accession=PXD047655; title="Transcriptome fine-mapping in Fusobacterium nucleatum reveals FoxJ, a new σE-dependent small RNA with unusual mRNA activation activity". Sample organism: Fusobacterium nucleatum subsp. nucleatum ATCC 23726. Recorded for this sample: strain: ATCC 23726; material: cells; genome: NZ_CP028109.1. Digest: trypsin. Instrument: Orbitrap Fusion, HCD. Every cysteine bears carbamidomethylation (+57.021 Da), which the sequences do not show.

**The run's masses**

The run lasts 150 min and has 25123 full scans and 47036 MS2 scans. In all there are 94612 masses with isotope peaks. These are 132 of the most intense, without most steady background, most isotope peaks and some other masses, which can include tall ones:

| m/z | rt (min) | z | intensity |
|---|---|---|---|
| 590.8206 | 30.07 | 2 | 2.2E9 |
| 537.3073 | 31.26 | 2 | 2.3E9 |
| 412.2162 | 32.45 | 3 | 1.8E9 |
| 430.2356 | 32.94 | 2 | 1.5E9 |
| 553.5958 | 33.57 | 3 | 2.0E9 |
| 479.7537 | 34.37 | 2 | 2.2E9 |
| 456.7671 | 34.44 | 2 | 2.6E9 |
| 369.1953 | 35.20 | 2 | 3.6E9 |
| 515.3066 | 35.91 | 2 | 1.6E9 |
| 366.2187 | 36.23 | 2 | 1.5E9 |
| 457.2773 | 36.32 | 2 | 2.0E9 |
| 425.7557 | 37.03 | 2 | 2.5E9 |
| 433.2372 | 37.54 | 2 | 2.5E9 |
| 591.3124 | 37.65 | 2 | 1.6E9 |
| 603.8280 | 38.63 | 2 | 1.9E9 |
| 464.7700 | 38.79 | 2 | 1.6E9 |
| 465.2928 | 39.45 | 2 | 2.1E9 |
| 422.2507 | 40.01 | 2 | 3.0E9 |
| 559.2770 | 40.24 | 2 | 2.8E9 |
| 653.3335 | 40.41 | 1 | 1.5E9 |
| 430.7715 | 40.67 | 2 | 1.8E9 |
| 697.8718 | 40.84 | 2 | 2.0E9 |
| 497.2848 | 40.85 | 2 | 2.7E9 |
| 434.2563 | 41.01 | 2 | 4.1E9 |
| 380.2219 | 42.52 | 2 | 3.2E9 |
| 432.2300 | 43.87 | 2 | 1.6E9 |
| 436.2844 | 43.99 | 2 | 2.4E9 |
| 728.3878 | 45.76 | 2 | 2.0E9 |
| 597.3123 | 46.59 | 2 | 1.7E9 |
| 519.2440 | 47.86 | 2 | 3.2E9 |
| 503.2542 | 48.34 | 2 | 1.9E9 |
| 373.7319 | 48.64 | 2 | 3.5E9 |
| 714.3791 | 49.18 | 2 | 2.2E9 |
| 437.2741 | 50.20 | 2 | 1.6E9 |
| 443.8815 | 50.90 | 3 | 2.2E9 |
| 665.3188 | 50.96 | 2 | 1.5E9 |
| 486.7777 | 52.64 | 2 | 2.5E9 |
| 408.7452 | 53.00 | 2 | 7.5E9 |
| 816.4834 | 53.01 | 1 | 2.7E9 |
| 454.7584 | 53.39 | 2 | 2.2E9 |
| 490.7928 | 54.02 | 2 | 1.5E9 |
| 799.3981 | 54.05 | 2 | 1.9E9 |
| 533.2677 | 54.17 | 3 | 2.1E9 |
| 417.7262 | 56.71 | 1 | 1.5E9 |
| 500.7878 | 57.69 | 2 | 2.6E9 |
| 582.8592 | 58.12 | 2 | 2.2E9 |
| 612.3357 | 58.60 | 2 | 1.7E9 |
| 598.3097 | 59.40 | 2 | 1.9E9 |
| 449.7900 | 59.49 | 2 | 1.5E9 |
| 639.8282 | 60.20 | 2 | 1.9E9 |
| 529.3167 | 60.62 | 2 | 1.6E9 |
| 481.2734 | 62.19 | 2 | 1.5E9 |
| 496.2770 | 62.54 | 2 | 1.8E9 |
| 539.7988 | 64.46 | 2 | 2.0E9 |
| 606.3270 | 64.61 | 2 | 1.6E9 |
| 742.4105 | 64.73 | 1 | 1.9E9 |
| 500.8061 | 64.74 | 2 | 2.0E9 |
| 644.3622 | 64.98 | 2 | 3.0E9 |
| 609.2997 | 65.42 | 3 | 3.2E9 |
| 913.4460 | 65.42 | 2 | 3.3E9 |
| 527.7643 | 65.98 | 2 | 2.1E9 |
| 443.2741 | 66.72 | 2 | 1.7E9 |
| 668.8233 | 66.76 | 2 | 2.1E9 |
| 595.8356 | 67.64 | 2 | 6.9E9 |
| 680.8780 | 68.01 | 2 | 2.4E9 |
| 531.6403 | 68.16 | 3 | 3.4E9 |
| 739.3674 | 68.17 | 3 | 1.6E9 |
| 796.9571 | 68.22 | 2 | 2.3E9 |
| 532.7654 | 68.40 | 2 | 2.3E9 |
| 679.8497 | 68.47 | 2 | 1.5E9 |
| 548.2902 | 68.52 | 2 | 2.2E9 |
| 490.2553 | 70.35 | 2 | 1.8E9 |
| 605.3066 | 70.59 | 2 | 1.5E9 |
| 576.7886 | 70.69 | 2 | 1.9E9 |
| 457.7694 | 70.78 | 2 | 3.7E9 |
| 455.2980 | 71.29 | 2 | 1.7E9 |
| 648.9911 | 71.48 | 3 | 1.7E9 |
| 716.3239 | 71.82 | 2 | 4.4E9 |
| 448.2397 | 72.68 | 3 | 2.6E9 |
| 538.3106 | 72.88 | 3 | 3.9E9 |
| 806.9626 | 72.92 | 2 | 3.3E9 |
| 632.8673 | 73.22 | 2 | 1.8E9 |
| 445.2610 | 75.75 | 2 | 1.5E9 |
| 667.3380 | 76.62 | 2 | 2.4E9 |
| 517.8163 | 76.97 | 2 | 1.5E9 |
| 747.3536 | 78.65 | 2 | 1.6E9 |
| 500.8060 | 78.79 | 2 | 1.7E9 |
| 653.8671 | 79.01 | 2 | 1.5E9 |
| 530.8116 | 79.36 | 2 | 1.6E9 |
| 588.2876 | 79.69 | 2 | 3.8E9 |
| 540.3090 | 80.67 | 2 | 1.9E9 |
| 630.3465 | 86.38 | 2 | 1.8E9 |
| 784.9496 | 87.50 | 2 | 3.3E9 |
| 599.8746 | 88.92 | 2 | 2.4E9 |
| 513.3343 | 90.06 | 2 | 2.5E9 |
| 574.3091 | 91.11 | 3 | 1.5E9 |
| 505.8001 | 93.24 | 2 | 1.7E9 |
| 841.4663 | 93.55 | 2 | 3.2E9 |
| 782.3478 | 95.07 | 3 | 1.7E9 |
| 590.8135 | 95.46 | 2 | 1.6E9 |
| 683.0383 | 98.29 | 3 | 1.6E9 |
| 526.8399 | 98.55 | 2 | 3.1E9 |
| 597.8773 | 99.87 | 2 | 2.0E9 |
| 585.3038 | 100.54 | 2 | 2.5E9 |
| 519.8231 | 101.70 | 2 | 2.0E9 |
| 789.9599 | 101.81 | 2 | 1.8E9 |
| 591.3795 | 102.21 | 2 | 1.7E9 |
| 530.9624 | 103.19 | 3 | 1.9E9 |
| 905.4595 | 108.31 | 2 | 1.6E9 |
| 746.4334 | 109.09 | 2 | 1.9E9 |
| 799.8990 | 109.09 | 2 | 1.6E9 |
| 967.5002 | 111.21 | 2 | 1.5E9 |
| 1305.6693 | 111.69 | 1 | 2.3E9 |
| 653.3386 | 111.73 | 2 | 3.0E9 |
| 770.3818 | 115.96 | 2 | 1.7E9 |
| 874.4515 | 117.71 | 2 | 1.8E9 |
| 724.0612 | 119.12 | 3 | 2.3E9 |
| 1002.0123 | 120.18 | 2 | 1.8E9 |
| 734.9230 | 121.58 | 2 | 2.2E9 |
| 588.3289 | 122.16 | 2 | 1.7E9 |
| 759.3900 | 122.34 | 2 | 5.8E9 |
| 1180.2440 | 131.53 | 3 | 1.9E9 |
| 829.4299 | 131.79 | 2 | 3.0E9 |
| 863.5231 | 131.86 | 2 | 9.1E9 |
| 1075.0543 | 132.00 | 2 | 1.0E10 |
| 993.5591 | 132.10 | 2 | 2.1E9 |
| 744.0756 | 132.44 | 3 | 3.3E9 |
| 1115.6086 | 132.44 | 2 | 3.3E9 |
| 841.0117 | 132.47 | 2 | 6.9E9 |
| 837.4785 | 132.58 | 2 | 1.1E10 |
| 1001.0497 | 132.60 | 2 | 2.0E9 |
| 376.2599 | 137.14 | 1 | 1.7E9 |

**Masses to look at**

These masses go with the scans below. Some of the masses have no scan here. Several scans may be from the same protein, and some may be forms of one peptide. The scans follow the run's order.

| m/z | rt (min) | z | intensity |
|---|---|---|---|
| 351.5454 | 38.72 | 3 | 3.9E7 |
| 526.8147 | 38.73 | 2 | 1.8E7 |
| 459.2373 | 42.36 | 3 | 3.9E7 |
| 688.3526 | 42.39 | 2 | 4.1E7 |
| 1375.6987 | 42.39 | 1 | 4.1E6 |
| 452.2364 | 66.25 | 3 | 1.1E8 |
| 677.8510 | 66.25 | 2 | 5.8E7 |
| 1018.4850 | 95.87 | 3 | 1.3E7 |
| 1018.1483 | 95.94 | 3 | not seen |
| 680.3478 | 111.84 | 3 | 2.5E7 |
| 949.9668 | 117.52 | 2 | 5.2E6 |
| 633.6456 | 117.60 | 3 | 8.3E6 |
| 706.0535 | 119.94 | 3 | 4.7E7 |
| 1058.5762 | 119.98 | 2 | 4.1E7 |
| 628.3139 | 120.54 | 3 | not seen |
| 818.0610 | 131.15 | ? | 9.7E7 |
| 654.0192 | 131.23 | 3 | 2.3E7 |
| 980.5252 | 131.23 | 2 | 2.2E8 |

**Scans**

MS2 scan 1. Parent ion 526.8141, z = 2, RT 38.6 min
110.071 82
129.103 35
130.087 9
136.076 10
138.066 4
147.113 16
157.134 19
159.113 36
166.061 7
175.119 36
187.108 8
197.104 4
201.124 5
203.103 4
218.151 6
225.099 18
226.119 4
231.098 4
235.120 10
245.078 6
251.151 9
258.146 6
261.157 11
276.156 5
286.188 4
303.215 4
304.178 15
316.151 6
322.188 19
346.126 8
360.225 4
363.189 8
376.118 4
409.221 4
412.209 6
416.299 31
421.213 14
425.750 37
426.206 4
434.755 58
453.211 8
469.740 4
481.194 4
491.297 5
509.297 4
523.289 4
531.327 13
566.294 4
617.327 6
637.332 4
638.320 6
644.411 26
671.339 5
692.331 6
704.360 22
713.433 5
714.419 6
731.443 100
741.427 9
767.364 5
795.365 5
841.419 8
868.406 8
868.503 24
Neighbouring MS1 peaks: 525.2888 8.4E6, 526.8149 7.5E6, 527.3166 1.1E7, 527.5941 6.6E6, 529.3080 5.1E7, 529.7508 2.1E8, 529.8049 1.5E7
Fragment ions: 175.119 [y1 +R]; 303.215 [y2 +K]; 416.299 [y3 +I]; 531.327 [y4 +D]; 644.411 [y5 +L]; 731.443 [y6 +S]; 868.503 [y7 +H]; 434.755 [y7^2]; 491.297 [y8^2 +L]; 322.188 [b3 +ALH]; 409.221 [b4 +S]; 637.332 [b6 +LD]; 286.188 [y2-NH3]; 713.433 [y6-H2O]; 714.419 [y6-NH3]; 425.750 [y7-H2O^2]; 304.178 [b3-H2O]; 157.134 [a2]; 197.104 [internal-HS-CO]; 201.124 [internal-SL]; 225.099 [internal-HS]; 251.151 [internal-LH]; 316.151 [internal-SLD]; 453.211 [internal-HSLD]; 110.071 [imm H]
Candidate: ALHSLDIKR
Est. probability: 99%
Protein: Formate acetyltransferase (pflB, D5RDZ7)

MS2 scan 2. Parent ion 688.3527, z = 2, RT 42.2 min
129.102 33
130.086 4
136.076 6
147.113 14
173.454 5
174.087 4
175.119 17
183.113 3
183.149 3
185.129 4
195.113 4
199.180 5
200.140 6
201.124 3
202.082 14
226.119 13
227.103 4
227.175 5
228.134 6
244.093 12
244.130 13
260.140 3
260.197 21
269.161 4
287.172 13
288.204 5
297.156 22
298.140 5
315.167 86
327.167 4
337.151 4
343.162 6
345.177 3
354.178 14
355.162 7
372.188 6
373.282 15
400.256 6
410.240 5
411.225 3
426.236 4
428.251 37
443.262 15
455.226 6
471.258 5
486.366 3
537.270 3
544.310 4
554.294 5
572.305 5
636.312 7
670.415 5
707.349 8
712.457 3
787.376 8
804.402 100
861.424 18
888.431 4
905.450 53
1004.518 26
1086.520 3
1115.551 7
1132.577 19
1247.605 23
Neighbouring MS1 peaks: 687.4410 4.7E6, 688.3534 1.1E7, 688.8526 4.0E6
Fragment ions: 175.119 [y1 +R]; 636.312 [y5]; 707.349 [y6 +A]; 354.178 [y6^2]; 804.402 [y7 +P]; 905.450 [y8 +T]; 1004.518 [y9 +V]; 1132.577 [y10 +Q]; 1247.605 [y11 +D]; 244.130 [b2 +KD]; 372.188 [b3 +Q]; 471.258 [b4 +V]; 572.305 [b5 +T]; 787.376 [y7-NH3]; 888.431 [y8-NH3]; 1115.551 [y10-NH3]; 226.119 [b2-H2O]; 227.103 [b2-NH3]; 355.162 [b3-NH3]; 554.294 [b5-H2O]; 443.262 [a4]; 544.310 [a5]; 183.113 [internal-VT-H2O]; 200.140 [internal-QV-CO]; 201.124 [internal-VT]; 228.134 [internal-QV]; 244.093 [internal-DQ]; 327.167 [internal-TPAG]; 343.162 [internal-DQV]; 426.236 [internal-QVTP]
Candidate: KDQVTPAGQFER
Est. probability: 99%
Protein: Formate acetyltransferase (pflB, D5RDZ7)

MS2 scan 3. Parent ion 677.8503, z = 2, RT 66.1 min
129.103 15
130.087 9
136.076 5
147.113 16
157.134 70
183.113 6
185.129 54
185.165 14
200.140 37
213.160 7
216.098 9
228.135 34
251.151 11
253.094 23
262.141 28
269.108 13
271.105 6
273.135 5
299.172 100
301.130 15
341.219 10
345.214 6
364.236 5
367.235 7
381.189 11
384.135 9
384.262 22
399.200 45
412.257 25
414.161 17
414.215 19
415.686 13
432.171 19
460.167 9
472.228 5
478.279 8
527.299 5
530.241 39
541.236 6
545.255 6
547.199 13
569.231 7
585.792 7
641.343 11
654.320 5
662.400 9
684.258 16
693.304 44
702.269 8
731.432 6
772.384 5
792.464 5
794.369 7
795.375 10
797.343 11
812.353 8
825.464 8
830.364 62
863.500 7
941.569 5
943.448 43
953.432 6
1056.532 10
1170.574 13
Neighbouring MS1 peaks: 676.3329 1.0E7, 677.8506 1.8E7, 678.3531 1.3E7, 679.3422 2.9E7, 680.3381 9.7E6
Fragment ions: 147.113 [y1 +K]; 262.141 [y2 +D]; 399.200 [y3 +H]; 530.241 [y4 +M]; 693.304 [y5 +Y]; 830.364 [y6 +H]; 415.686 [y6^2]; 943.448 [y7 +I]; 472.228 [y7^2]; 1056.532 [y8 +I]; 1170.574 [y9 +N]; 585.792 [y9^2]; 185.129 [b2 +AL]; 299.172 [b3 +N]; 412.257 [b4 +I]; 662.400 [b6 +IH]; 825.464 [b7 +Y]; 129.103 [y1-H2O]; 130.087 [y1-NH3]; 381.189 [y3-H2O]; 812.353 [y6-H2O]; 157.134 [a2]; 384.262 [a4]; 200.140 [internal-LN-CO]; 228.135 [internal-LN]; 251.151 [internal-IH]; 253.094 [internal-HD]; 269.108 [internal-MH]; 273.135 [internal-HY-CO]; 301.130 [internal-HY]; 341.219 [internal-LNI]; 364.236 [internal-IIH]; 384.135 [internal-MHD]; 414.215 [internal-IHY]; 432.171 [internal-HYM]; 478.279 [internal-NIIH]; 527.299 [internal-IIHY]; 545.255 [internal-IHYM]; 547.199 [internal-YMHD]; 569.231 [internal-HYMH]; 136.076 [imm Y]
Candidate: ALNIIHYMHDK
Est. probability: 99%
Protein: Formate acetyltransferase (pflB, D5RDZ7)

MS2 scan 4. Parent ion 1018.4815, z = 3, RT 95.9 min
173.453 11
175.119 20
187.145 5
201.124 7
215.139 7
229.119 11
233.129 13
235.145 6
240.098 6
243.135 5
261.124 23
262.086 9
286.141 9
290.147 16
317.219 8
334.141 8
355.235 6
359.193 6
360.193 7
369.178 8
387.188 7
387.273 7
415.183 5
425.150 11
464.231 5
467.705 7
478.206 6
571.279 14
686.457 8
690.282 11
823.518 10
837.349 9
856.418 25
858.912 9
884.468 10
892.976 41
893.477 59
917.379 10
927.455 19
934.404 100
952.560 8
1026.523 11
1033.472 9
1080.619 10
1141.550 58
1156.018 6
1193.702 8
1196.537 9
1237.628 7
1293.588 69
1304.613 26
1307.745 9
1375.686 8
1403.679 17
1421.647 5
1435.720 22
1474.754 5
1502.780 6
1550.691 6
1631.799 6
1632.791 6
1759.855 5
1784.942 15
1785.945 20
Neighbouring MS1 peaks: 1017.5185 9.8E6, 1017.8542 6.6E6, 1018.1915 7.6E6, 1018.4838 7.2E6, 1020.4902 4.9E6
Fragment ions: 175.119 [y1 +R]; 290.147 [y2 +D]; 690.282 [y6]; 837.349 [y7 +F]; 934.404 [y8 +P]; 467.705 [y8^2]; 1033.472 [y9 +V]; 1196.537 [y10 +Y]; 1293.588 [y11 +P]; 1421.647 [y12 +Q]; 1550.691 [y13 +E]; 856.418 [b8]; 927.455 [b9 +A]; 464.231 [b9^2]; 1026.523 [b10 +V]; 1141.550 [b11 +D]; 571.279 [b11^2]; 1304.613 [b12 +Y]; 1403.679 [b13 +V]; 1631.799 [b15 +VE]; 1759.855 [b16 +Q]; 917.379 [y8-NH3]; 1375.686 [a13]; 201.124 [internal-VE-CO]; 229.119 [internal-VE]; 233.129 [internal-PY-CO]; 261.124 [internal-PY]; 286.141 [internal-DAV]; 360.193 [internal-PYV]; 1632.791 [b15 M+1]
Candidate: VIRDEAGDAVDYVVEQPYVPFGNNDDR with an M+1 precursor
Est. probability: 99%
Protein: Formate acetyltransferase (pflB, D5RDZ7)

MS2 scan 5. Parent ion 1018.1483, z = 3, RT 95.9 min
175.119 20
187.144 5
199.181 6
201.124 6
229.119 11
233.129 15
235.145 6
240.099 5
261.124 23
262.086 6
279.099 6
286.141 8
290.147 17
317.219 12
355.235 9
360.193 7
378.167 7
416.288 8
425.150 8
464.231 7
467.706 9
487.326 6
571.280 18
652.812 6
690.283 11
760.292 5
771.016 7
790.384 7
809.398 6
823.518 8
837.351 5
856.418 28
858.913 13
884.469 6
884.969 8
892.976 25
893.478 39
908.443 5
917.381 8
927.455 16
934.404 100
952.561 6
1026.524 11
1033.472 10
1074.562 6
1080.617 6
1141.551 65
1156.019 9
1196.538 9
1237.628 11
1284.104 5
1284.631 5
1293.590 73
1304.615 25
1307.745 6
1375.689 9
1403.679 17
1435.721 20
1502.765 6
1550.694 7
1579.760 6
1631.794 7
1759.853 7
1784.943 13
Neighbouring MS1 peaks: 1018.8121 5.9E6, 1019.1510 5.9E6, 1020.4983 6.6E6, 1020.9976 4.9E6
Fragment ions: 175.119 [y1 +R]; 290.147 [y2 +D]; 690.283 [y6]; 837.351 [y7 +F]; 934.404 [y8 +P]; 467.706 [y8^2]; 1033.472 [y9 +V]; 1196.538 [y10 +Y]; 1293.590 [y11 +P]; 1550.694 [y13 +EQ]; 856.418 [b8]; 927.455 [b9 +A]; 464.231 [b9^2]; 1026.524 [b10 +V]; 1141.551 [b11 +D]; 571.280 [b11^2]; 1304.615 [b12 +Y]; 652.812 [b12^2]; 1403.679 [b13 +V]; 1502.765 [b14 +V]; 1631.794 [b15 +E]; 1759.853 [b16 +Q]; 917.381 [y8-NH3]; 1375.689 [a13]; 201.124 [internal-VE-CO]; 229.119 [internal-VE]; 233.129 [internal-PY-CO]; 261.124 [internal-PY]; 279.099 [internal-DY]; 286.141 [internal-DAV]; 360.193 [internal-PYV]; 378.167 [internal-VDY]
Candidate: VIRDEAGDAVDYVVEQPYVPFGNNDDR
Est. probability: 99%
Protein: Formate acetyltransferase (pflB, D5RDZ7)

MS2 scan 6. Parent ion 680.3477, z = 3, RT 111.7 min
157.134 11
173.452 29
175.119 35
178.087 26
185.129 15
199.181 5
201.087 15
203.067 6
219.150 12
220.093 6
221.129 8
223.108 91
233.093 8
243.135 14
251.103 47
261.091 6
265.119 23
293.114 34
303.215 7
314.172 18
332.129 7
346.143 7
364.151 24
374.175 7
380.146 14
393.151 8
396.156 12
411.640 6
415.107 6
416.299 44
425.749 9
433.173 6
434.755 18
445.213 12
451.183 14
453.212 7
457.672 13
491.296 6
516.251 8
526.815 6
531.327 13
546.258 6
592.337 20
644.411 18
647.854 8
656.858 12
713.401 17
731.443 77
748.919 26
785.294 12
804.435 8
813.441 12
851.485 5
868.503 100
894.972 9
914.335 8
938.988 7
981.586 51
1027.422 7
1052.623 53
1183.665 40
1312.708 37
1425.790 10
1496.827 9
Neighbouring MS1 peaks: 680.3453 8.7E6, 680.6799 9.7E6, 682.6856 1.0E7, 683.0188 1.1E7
Against scan 1, this peptide measures about 986.41 Da heavier. The peaks in common include that scan's y2, y3, y4, y5, y6, y7, y7^2 and y8^2.
Fragment ions: 175.119 [y1 +R]; 303.215 [y2 +K]; 416.299 [y3 +I]; 531.327 [y4 +D]; 644.411 [y5 +L]; 731.443 [y6 +S]; 868.503 [y7 +H]; 434.755 [y7^2]; 981.586 [y8 +L]; 491.296 [y8^2]; 1052.623 [y9 +A]; 526.815 [y9^2]; 1183.665 [y10 +M]; 592.337 [y10^2]; 1312.708 [y11 +E]; 656.858 [y11^2]; 1425.790 [y12 +L]; 713.401 [y12^2]; 1496.827 [y13 +A]; 748.919 [y13^2]; 813.441 [y14^2 +E]; 894.972 [y15^2 +Y]; 251.103 [b2 +YS]; 425.749 [y7-H2O^2]; 647.854 [y11-H2O^2]; 804.435 [y14-H2O^2]; 233.093 [b2-H2O]; 396.156 [b3-H2O]; 223.108 [a2]; 157.134 [internal-AL-CO]; 185.129 [internal-AL]; 201.087 [internal-EA]; 243.135 [internal-LE]; 261.091 [internal-EM]; 265.119 [internal-YE-CO]; 293.114 [internal-YE]; 314.172 [internal-EAL]; 332.129 [internal-EMA]; 346.143 [internal-YEA-H2O]; 364.151 [internal-YEA]; 374.175 [internal-LEM]; 380.146 [internal-SYE]; 445.213 [internal-ALEM]; 451.183 [internal-SYEA]; 453.212 [internal-HSLD]
Candidate: YSYEALEMALHSLDIKR
Est. probability: 99%
Protein: Formate acetyltransferase (pflB, D5RDZ7)

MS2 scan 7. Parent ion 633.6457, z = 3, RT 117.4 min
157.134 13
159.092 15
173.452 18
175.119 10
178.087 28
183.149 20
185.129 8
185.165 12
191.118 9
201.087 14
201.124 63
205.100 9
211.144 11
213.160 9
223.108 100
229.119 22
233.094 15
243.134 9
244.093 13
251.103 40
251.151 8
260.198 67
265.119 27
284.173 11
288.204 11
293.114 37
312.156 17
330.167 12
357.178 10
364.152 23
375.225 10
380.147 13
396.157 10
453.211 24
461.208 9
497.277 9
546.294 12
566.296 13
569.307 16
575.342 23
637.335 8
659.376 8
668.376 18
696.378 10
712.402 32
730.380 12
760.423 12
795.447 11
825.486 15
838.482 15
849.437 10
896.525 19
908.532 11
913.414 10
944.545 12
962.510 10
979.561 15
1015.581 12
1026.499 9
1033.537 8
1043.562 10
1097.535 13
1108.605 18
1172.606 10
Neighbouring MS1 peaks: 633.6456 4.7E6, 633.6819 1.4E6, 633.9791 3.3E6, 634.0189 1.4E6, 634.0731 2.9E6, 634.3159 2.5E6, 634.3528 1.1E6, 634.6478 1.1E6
Against scan 6, the neutral mass is about 140.11 Da lighter. The peaks in common include scan 6's b2. Moved by the same mass: that scan's y10 to 1043.562 (y9 here), y11 to 1172.606 (y10 here).
Fragment ions: 260.198 [y2 +IK]; 375.225 [y3 +D]; 575.342 [y5 +SL]; 712.402 [y6 +H]; 825.486 [y7 +L]; 896.525 [y8 +A]; 1043.562 [y9 +M(+15.99)]; 1172.606 [y10 +E]; 251.103 [b2 +YS]; 979.561 [y9-CH4SO]; 1108.605 [y10-CH4SO]; 233.094 [b2-H2O]; 396.157 [b3-H2O]; 223.108 [a2]; 364.152 [internal-YEA]; 380.147 [internal-SYE]; 453.211 [internal-HSLD]; 461.208 [internal-ALEM(+15.99)]
Candidate: YSYEALEM(+15.99)ALHSLDIK
Est. probability: 99%
Protein: Formate acetyltransferase (pflB, D5RDZ7)

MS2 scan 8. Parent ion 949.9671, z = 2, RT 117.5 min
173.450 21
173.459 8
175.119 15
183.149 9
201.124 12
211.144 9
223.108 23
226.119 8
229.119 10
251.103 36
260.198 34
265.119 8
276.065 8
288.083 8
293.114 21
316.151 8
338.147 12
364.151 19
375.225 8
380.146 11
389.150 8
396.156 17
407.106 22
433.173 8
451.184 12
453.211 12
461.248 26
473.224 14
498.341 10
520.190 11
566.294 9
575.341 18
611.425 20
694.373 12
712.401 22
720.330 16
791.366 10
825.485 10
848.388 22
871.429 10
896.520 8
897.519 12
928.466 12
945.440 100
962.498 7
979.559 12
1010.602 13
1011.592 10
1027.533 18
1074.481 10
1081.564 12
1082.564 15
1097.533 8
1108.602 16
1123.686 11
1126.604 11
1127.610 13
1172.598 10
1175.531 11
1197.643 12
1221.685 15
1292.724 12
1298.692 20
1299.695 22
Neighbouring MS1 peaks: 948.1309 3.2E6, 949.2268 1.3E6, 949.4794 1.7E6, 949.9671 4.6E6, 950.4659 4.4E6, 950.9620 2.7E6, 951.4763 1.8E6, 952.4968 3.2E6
The same neutral mass as scan 7, in a different charge state and at about the same time. Shared peaks include that scan's b2, y2, y3, y5, y6, y7, y8 and y10.
Fragment ions: 260.198 [y2 +IK]; 375.225 [y3 +D]; 575.341 [y5 +SL]; 712.401 [y6 +H]; 825.485 [y7 +L]; 896.520 [y8 +A]; 1172.598 [y10 +EM(+15.99)]; 251.103 [b2 +YS]; 979.559 [y9-CH4SO]; 1108.602 [y10-CH4SO]; 1221.685 [y11-CH4SO]; 1292.724 [y12-CH4SO]; 396.156 [b3-H2O]; 223.108 [a2]
Candidate: YSYEALEM(+15.99)ALHSLDIK
Est. probability: 99%
Protein: Formate acetyltransferase (pflB, D5RDZ7)

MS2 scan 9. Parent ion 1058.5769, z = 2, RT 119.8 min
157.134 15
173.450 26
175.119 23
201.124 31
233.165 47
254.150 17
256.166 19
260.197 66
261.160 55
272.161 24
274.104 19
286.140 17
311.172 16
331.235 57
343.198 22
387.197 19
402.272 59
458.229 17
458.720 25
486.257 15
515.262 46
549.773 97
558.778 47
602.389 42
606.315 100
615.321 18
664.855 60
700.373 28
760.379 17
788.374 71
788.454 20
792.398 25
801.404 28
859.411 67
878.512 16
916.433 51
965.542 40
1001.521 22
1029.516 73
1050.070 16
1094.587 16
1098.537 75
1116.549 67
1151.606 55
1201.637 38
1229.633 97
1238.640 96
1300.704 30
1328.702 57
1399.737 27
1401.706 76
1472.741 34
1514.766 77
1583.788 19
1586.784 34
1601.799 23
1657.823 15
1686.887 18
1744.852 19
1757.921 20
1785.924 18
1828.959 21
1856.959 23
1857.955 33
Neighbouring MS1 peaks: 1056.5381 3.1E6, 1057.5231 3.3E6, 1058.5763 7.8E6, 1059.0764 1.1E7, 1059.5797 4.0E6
Fragment ions: 260.197 [y2 +IK]; 331.235 [y3 +A]; 402.272 [y4 +A]; 602.389 [y6 +SL]; 788.454 [y8 +AD]; 387.197 [b3 +RTE]; 788.374 [b7]; 859.411 [b8 +A]; 916.433 [b9 +G]; 1029.516 [b10 +L]; 515.262 [b10^2]; 1116.549 [b11 +S]; 558.778 [b11^2]; 1229.633 [b12 +I]; 615.321 [b12^2]; 1328.702 [b13 +V]; 664.855 [b13^2]; 1399.737 [b14 +A]; 700.373 [b14^2]; 1514.766 [b15 +D]; 1601.799 [b16 +S]; 801.404 [b16^2]; 1785.924 [b18 +LA]; 1856.959 [b19 +A]; 1098.537 [b11-H2O]; 549.773 [b11-H2O^2]; 606.315 [b12-H2O^2]; 1583.788 [b16-H2O]; 792.398 [b16-H2O^2]; 760.379 [a7]; 1001.521 [a10]; 1201.637 [a12]; 1300.704 [a13]; 1757.921 [a18]; 1828.959 [a19]; 1050.070 [prec-NH3^2]; 201.124 [internal-LS]; 254.150 [internal-SLA-H2O]; 256.166 [internal-LAA]; 272.161 [internal-SLA]; 274.104 [internal-ADS]; 286.140 [internal-VAD]; 343.198 [internal-SLAA]; 1857.955 [b19 M+1]
Candidate: RTEACGIAGLSIVADSLAAIK
Est. probability: 99%
Protein: Formate acetyltransferase (pflB, D5RDZ7)

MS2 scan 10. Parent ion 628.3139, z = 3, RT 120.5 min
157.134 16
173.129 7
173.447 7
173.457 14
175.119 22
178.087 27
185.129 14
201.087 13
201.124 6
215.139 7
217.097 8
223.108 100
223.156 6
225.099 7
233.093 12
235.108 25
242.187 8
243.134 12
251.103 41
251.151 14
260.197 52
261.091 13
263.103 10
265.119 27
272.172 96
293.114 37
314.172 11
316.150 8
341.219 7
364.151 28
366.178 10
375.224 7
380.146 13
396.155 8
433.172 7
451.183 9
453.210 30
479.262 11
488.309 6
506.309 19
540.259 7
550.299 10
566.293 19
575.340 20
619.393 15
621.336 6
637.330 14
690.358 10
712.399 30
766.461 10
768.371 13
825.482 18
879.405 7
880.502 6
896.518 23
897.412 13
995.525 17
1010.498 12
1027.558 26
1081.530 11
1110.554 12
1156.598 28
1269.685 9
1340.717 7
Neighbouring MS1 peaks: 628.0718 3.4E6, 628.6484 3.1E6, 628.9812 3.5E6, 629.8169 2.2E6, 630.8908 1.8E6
Compared with scan 7, this peptide measures about 16.00 Da lighter. Shared peaks include that scan's b2, y2, y3, y5, y6, y7 and y8. Moved by the same mass: scan 7's y9 to 1027.558, y10 to 1156.598.
Fragment ions: 260.197 [y2 +IK]; 375.224 [y3 +D]; 488.309 [y4 +L]; 575.340 [y5 +S]; 712.399 [y6 +H]; 825.482 [y7 +L]; 896.518 [y8 +A]; 1027.558 [y9 +M]; 1156.598 [y10 +E]; 1269.685 [y11 +L]; 1340.717 [y12 +A]; 251.103 [b2 +YS]; 242.187 [y2-H2O]; 233.093 [b2-H2O]; 396.155 [b3-H2O]; 223.108 [a2]; 314.172 [internal-EAL]; 316.150 [internal-SLD]; 364.151 [internal-YEA]; 380.146 [internal-SYE]; 451.183 [internal-SYEA]; 453.210 [internal-HSLD]
Candidate: YSYEALEMALHSLDIK
Est. probability: 99%
Protein: Formate acetyltransferase (pflB, D5RDZ7)

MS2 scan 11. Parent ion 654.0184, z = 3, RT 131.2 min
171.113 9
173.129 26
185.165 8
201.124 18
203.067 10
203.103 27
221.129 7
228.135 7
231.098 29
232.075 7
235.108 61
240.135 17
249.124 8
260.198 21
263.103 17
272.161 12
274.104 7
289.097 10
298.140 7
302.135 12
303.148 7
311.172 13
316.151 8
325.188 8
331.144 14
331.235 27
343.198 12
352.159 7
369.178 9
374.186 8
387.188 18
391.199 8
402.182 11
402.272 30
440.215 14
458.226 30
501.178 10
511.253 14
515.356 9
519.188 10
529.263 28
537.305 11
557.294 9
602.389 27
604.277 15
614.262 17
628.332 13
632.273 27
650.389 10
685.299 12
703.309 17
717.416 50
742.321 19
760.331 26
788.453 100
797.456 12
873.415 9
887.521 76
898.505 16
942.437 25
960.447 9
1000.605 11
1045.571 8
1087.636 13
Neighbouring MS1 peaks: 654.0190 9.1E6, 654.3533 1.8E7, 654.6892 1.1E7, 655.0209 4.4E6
Against scan 9, this peptide measures about 156.11 Da lighter. Recurring here: that scan's y2, y3, y4, y6 and y8. Moved by the same mass: scan 9's b3 to 231.098 (b2 here), b7 to 632.273 (b6 here), b8 to 703.309 (b7 here), b9 to 760.331 (b8 here), b10 to 873.415 (b9 here).
Fragment ions: 260.198 [y2 +IK]; 331.235 [y3 +A]; 402.272 [y4 +A]; 515.356 [y5 +L]; 602.389 [y6 +S]; 717.416 [y7 +D]; 788.453 [y8 +A]; 887.521 [y9 +V]; 1000.605 [y10 +I]; 1087.636 [y11 +S]; 231.098 [b2 +TE]; 302.135 [b3 +A]; 519.188 [b5 +CG]; 632.273 [b6 +I]; 703.309 [b7 +A]; 760.331 [b8 +G]; 873.415 [b9 +L]; 960.447 [b10 +S]; 501.178 [b5-H2O]; 614.262 [b6-H2O]; 685.299 [b7-H2O]; 742.321 [b8-H2O]; 942.437 [b10-H2O]; 203.103 [a2]; 604.277 [a6]; 171.113 [internal-GI]; 173.129 [internal-LS-CO]; 201.124 [internal-LS]; 203.067 [internal-DS]; 232.075 [internal-AC]; 272.161 [internal-SLA]; 274.104 [internal-ADS]; 289.097 [internal-ACG]; 298.140 [internal-DSL-H2O]; 316.151 [internal-DSL]; 331.144 [internal-CGI]; 343.198 [internal-SLAA]; 387.188 [internal-ADSL]; 402.182 [internal-ACGI]
Candidate: TEACGIAGLSIVADSLAAIK
Est. probability: 99%
Protein: Formate acetyltransferase (pflB, D5RDZ7)

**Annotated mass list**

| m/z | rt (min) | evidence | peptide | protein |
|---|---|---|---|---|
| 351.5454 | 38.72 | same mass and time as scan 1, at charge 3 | ALHSLDIKR | pflB |
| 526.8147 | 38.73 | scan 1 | ALHSLDIKR | pflB |
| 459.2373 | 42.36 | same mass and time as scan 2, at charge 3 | KDQVTPAGQFER | pflB |
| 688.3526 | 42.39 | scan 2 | KDQVTPAGQFER | pflB |
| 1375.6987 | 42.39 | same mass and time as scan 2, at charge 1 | KDQVTPAGQFER | pflB |
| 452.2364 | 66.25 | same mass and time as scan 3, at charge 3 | ALNIIHYMHDK | pflB |
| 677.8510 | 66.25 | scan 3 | ALNIIHYMHDK | pflB |
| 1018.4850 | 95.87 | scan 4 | VIRDEAGDAVDYVVEQPYVPFGNNDDR with an M+1 precursor | pflB |
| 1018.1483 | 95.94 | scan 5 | VIRDEAGDAVDYVVEQPYVPFGNNDDR | pflB |
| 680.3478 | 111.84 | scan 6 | YSYEALEMALHSLDIKR | pflB |
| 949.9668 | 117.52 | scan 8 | YSYEALEM(+15.99)ALHSLDIK | pflB |
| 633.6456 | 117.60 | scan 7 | YSYEALEM(+15.99)ALHSLDIK | pflB |
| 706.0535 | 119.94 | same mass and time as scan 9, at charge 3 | RTEACGIAGLSIVADSLAAIK | pflB |
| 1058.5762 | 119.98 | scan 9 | RTEACGIAGLSIVADSLAAIK | pflB |
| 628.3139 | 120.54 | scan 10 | YSYEALEMALHSLDIK | pflB |
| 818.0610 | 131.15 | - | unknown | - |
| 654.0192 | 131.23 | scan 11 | TEACGIAGLSIVADSLAAIK | pflB |
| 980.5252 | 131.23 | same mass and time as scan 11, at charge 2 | TEACGIAGLSIVADSLAAIK | pflB |

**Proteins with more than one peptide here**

- Scans 1, 2, 3, 4, 5, 6, 7, 8, 9, 10 and 11: 8 peptides of Formate acetyltransferase (pflB, D5RDZ7). These scans cover residues 442-453, 482-529 and 535-561 of its 743 residues.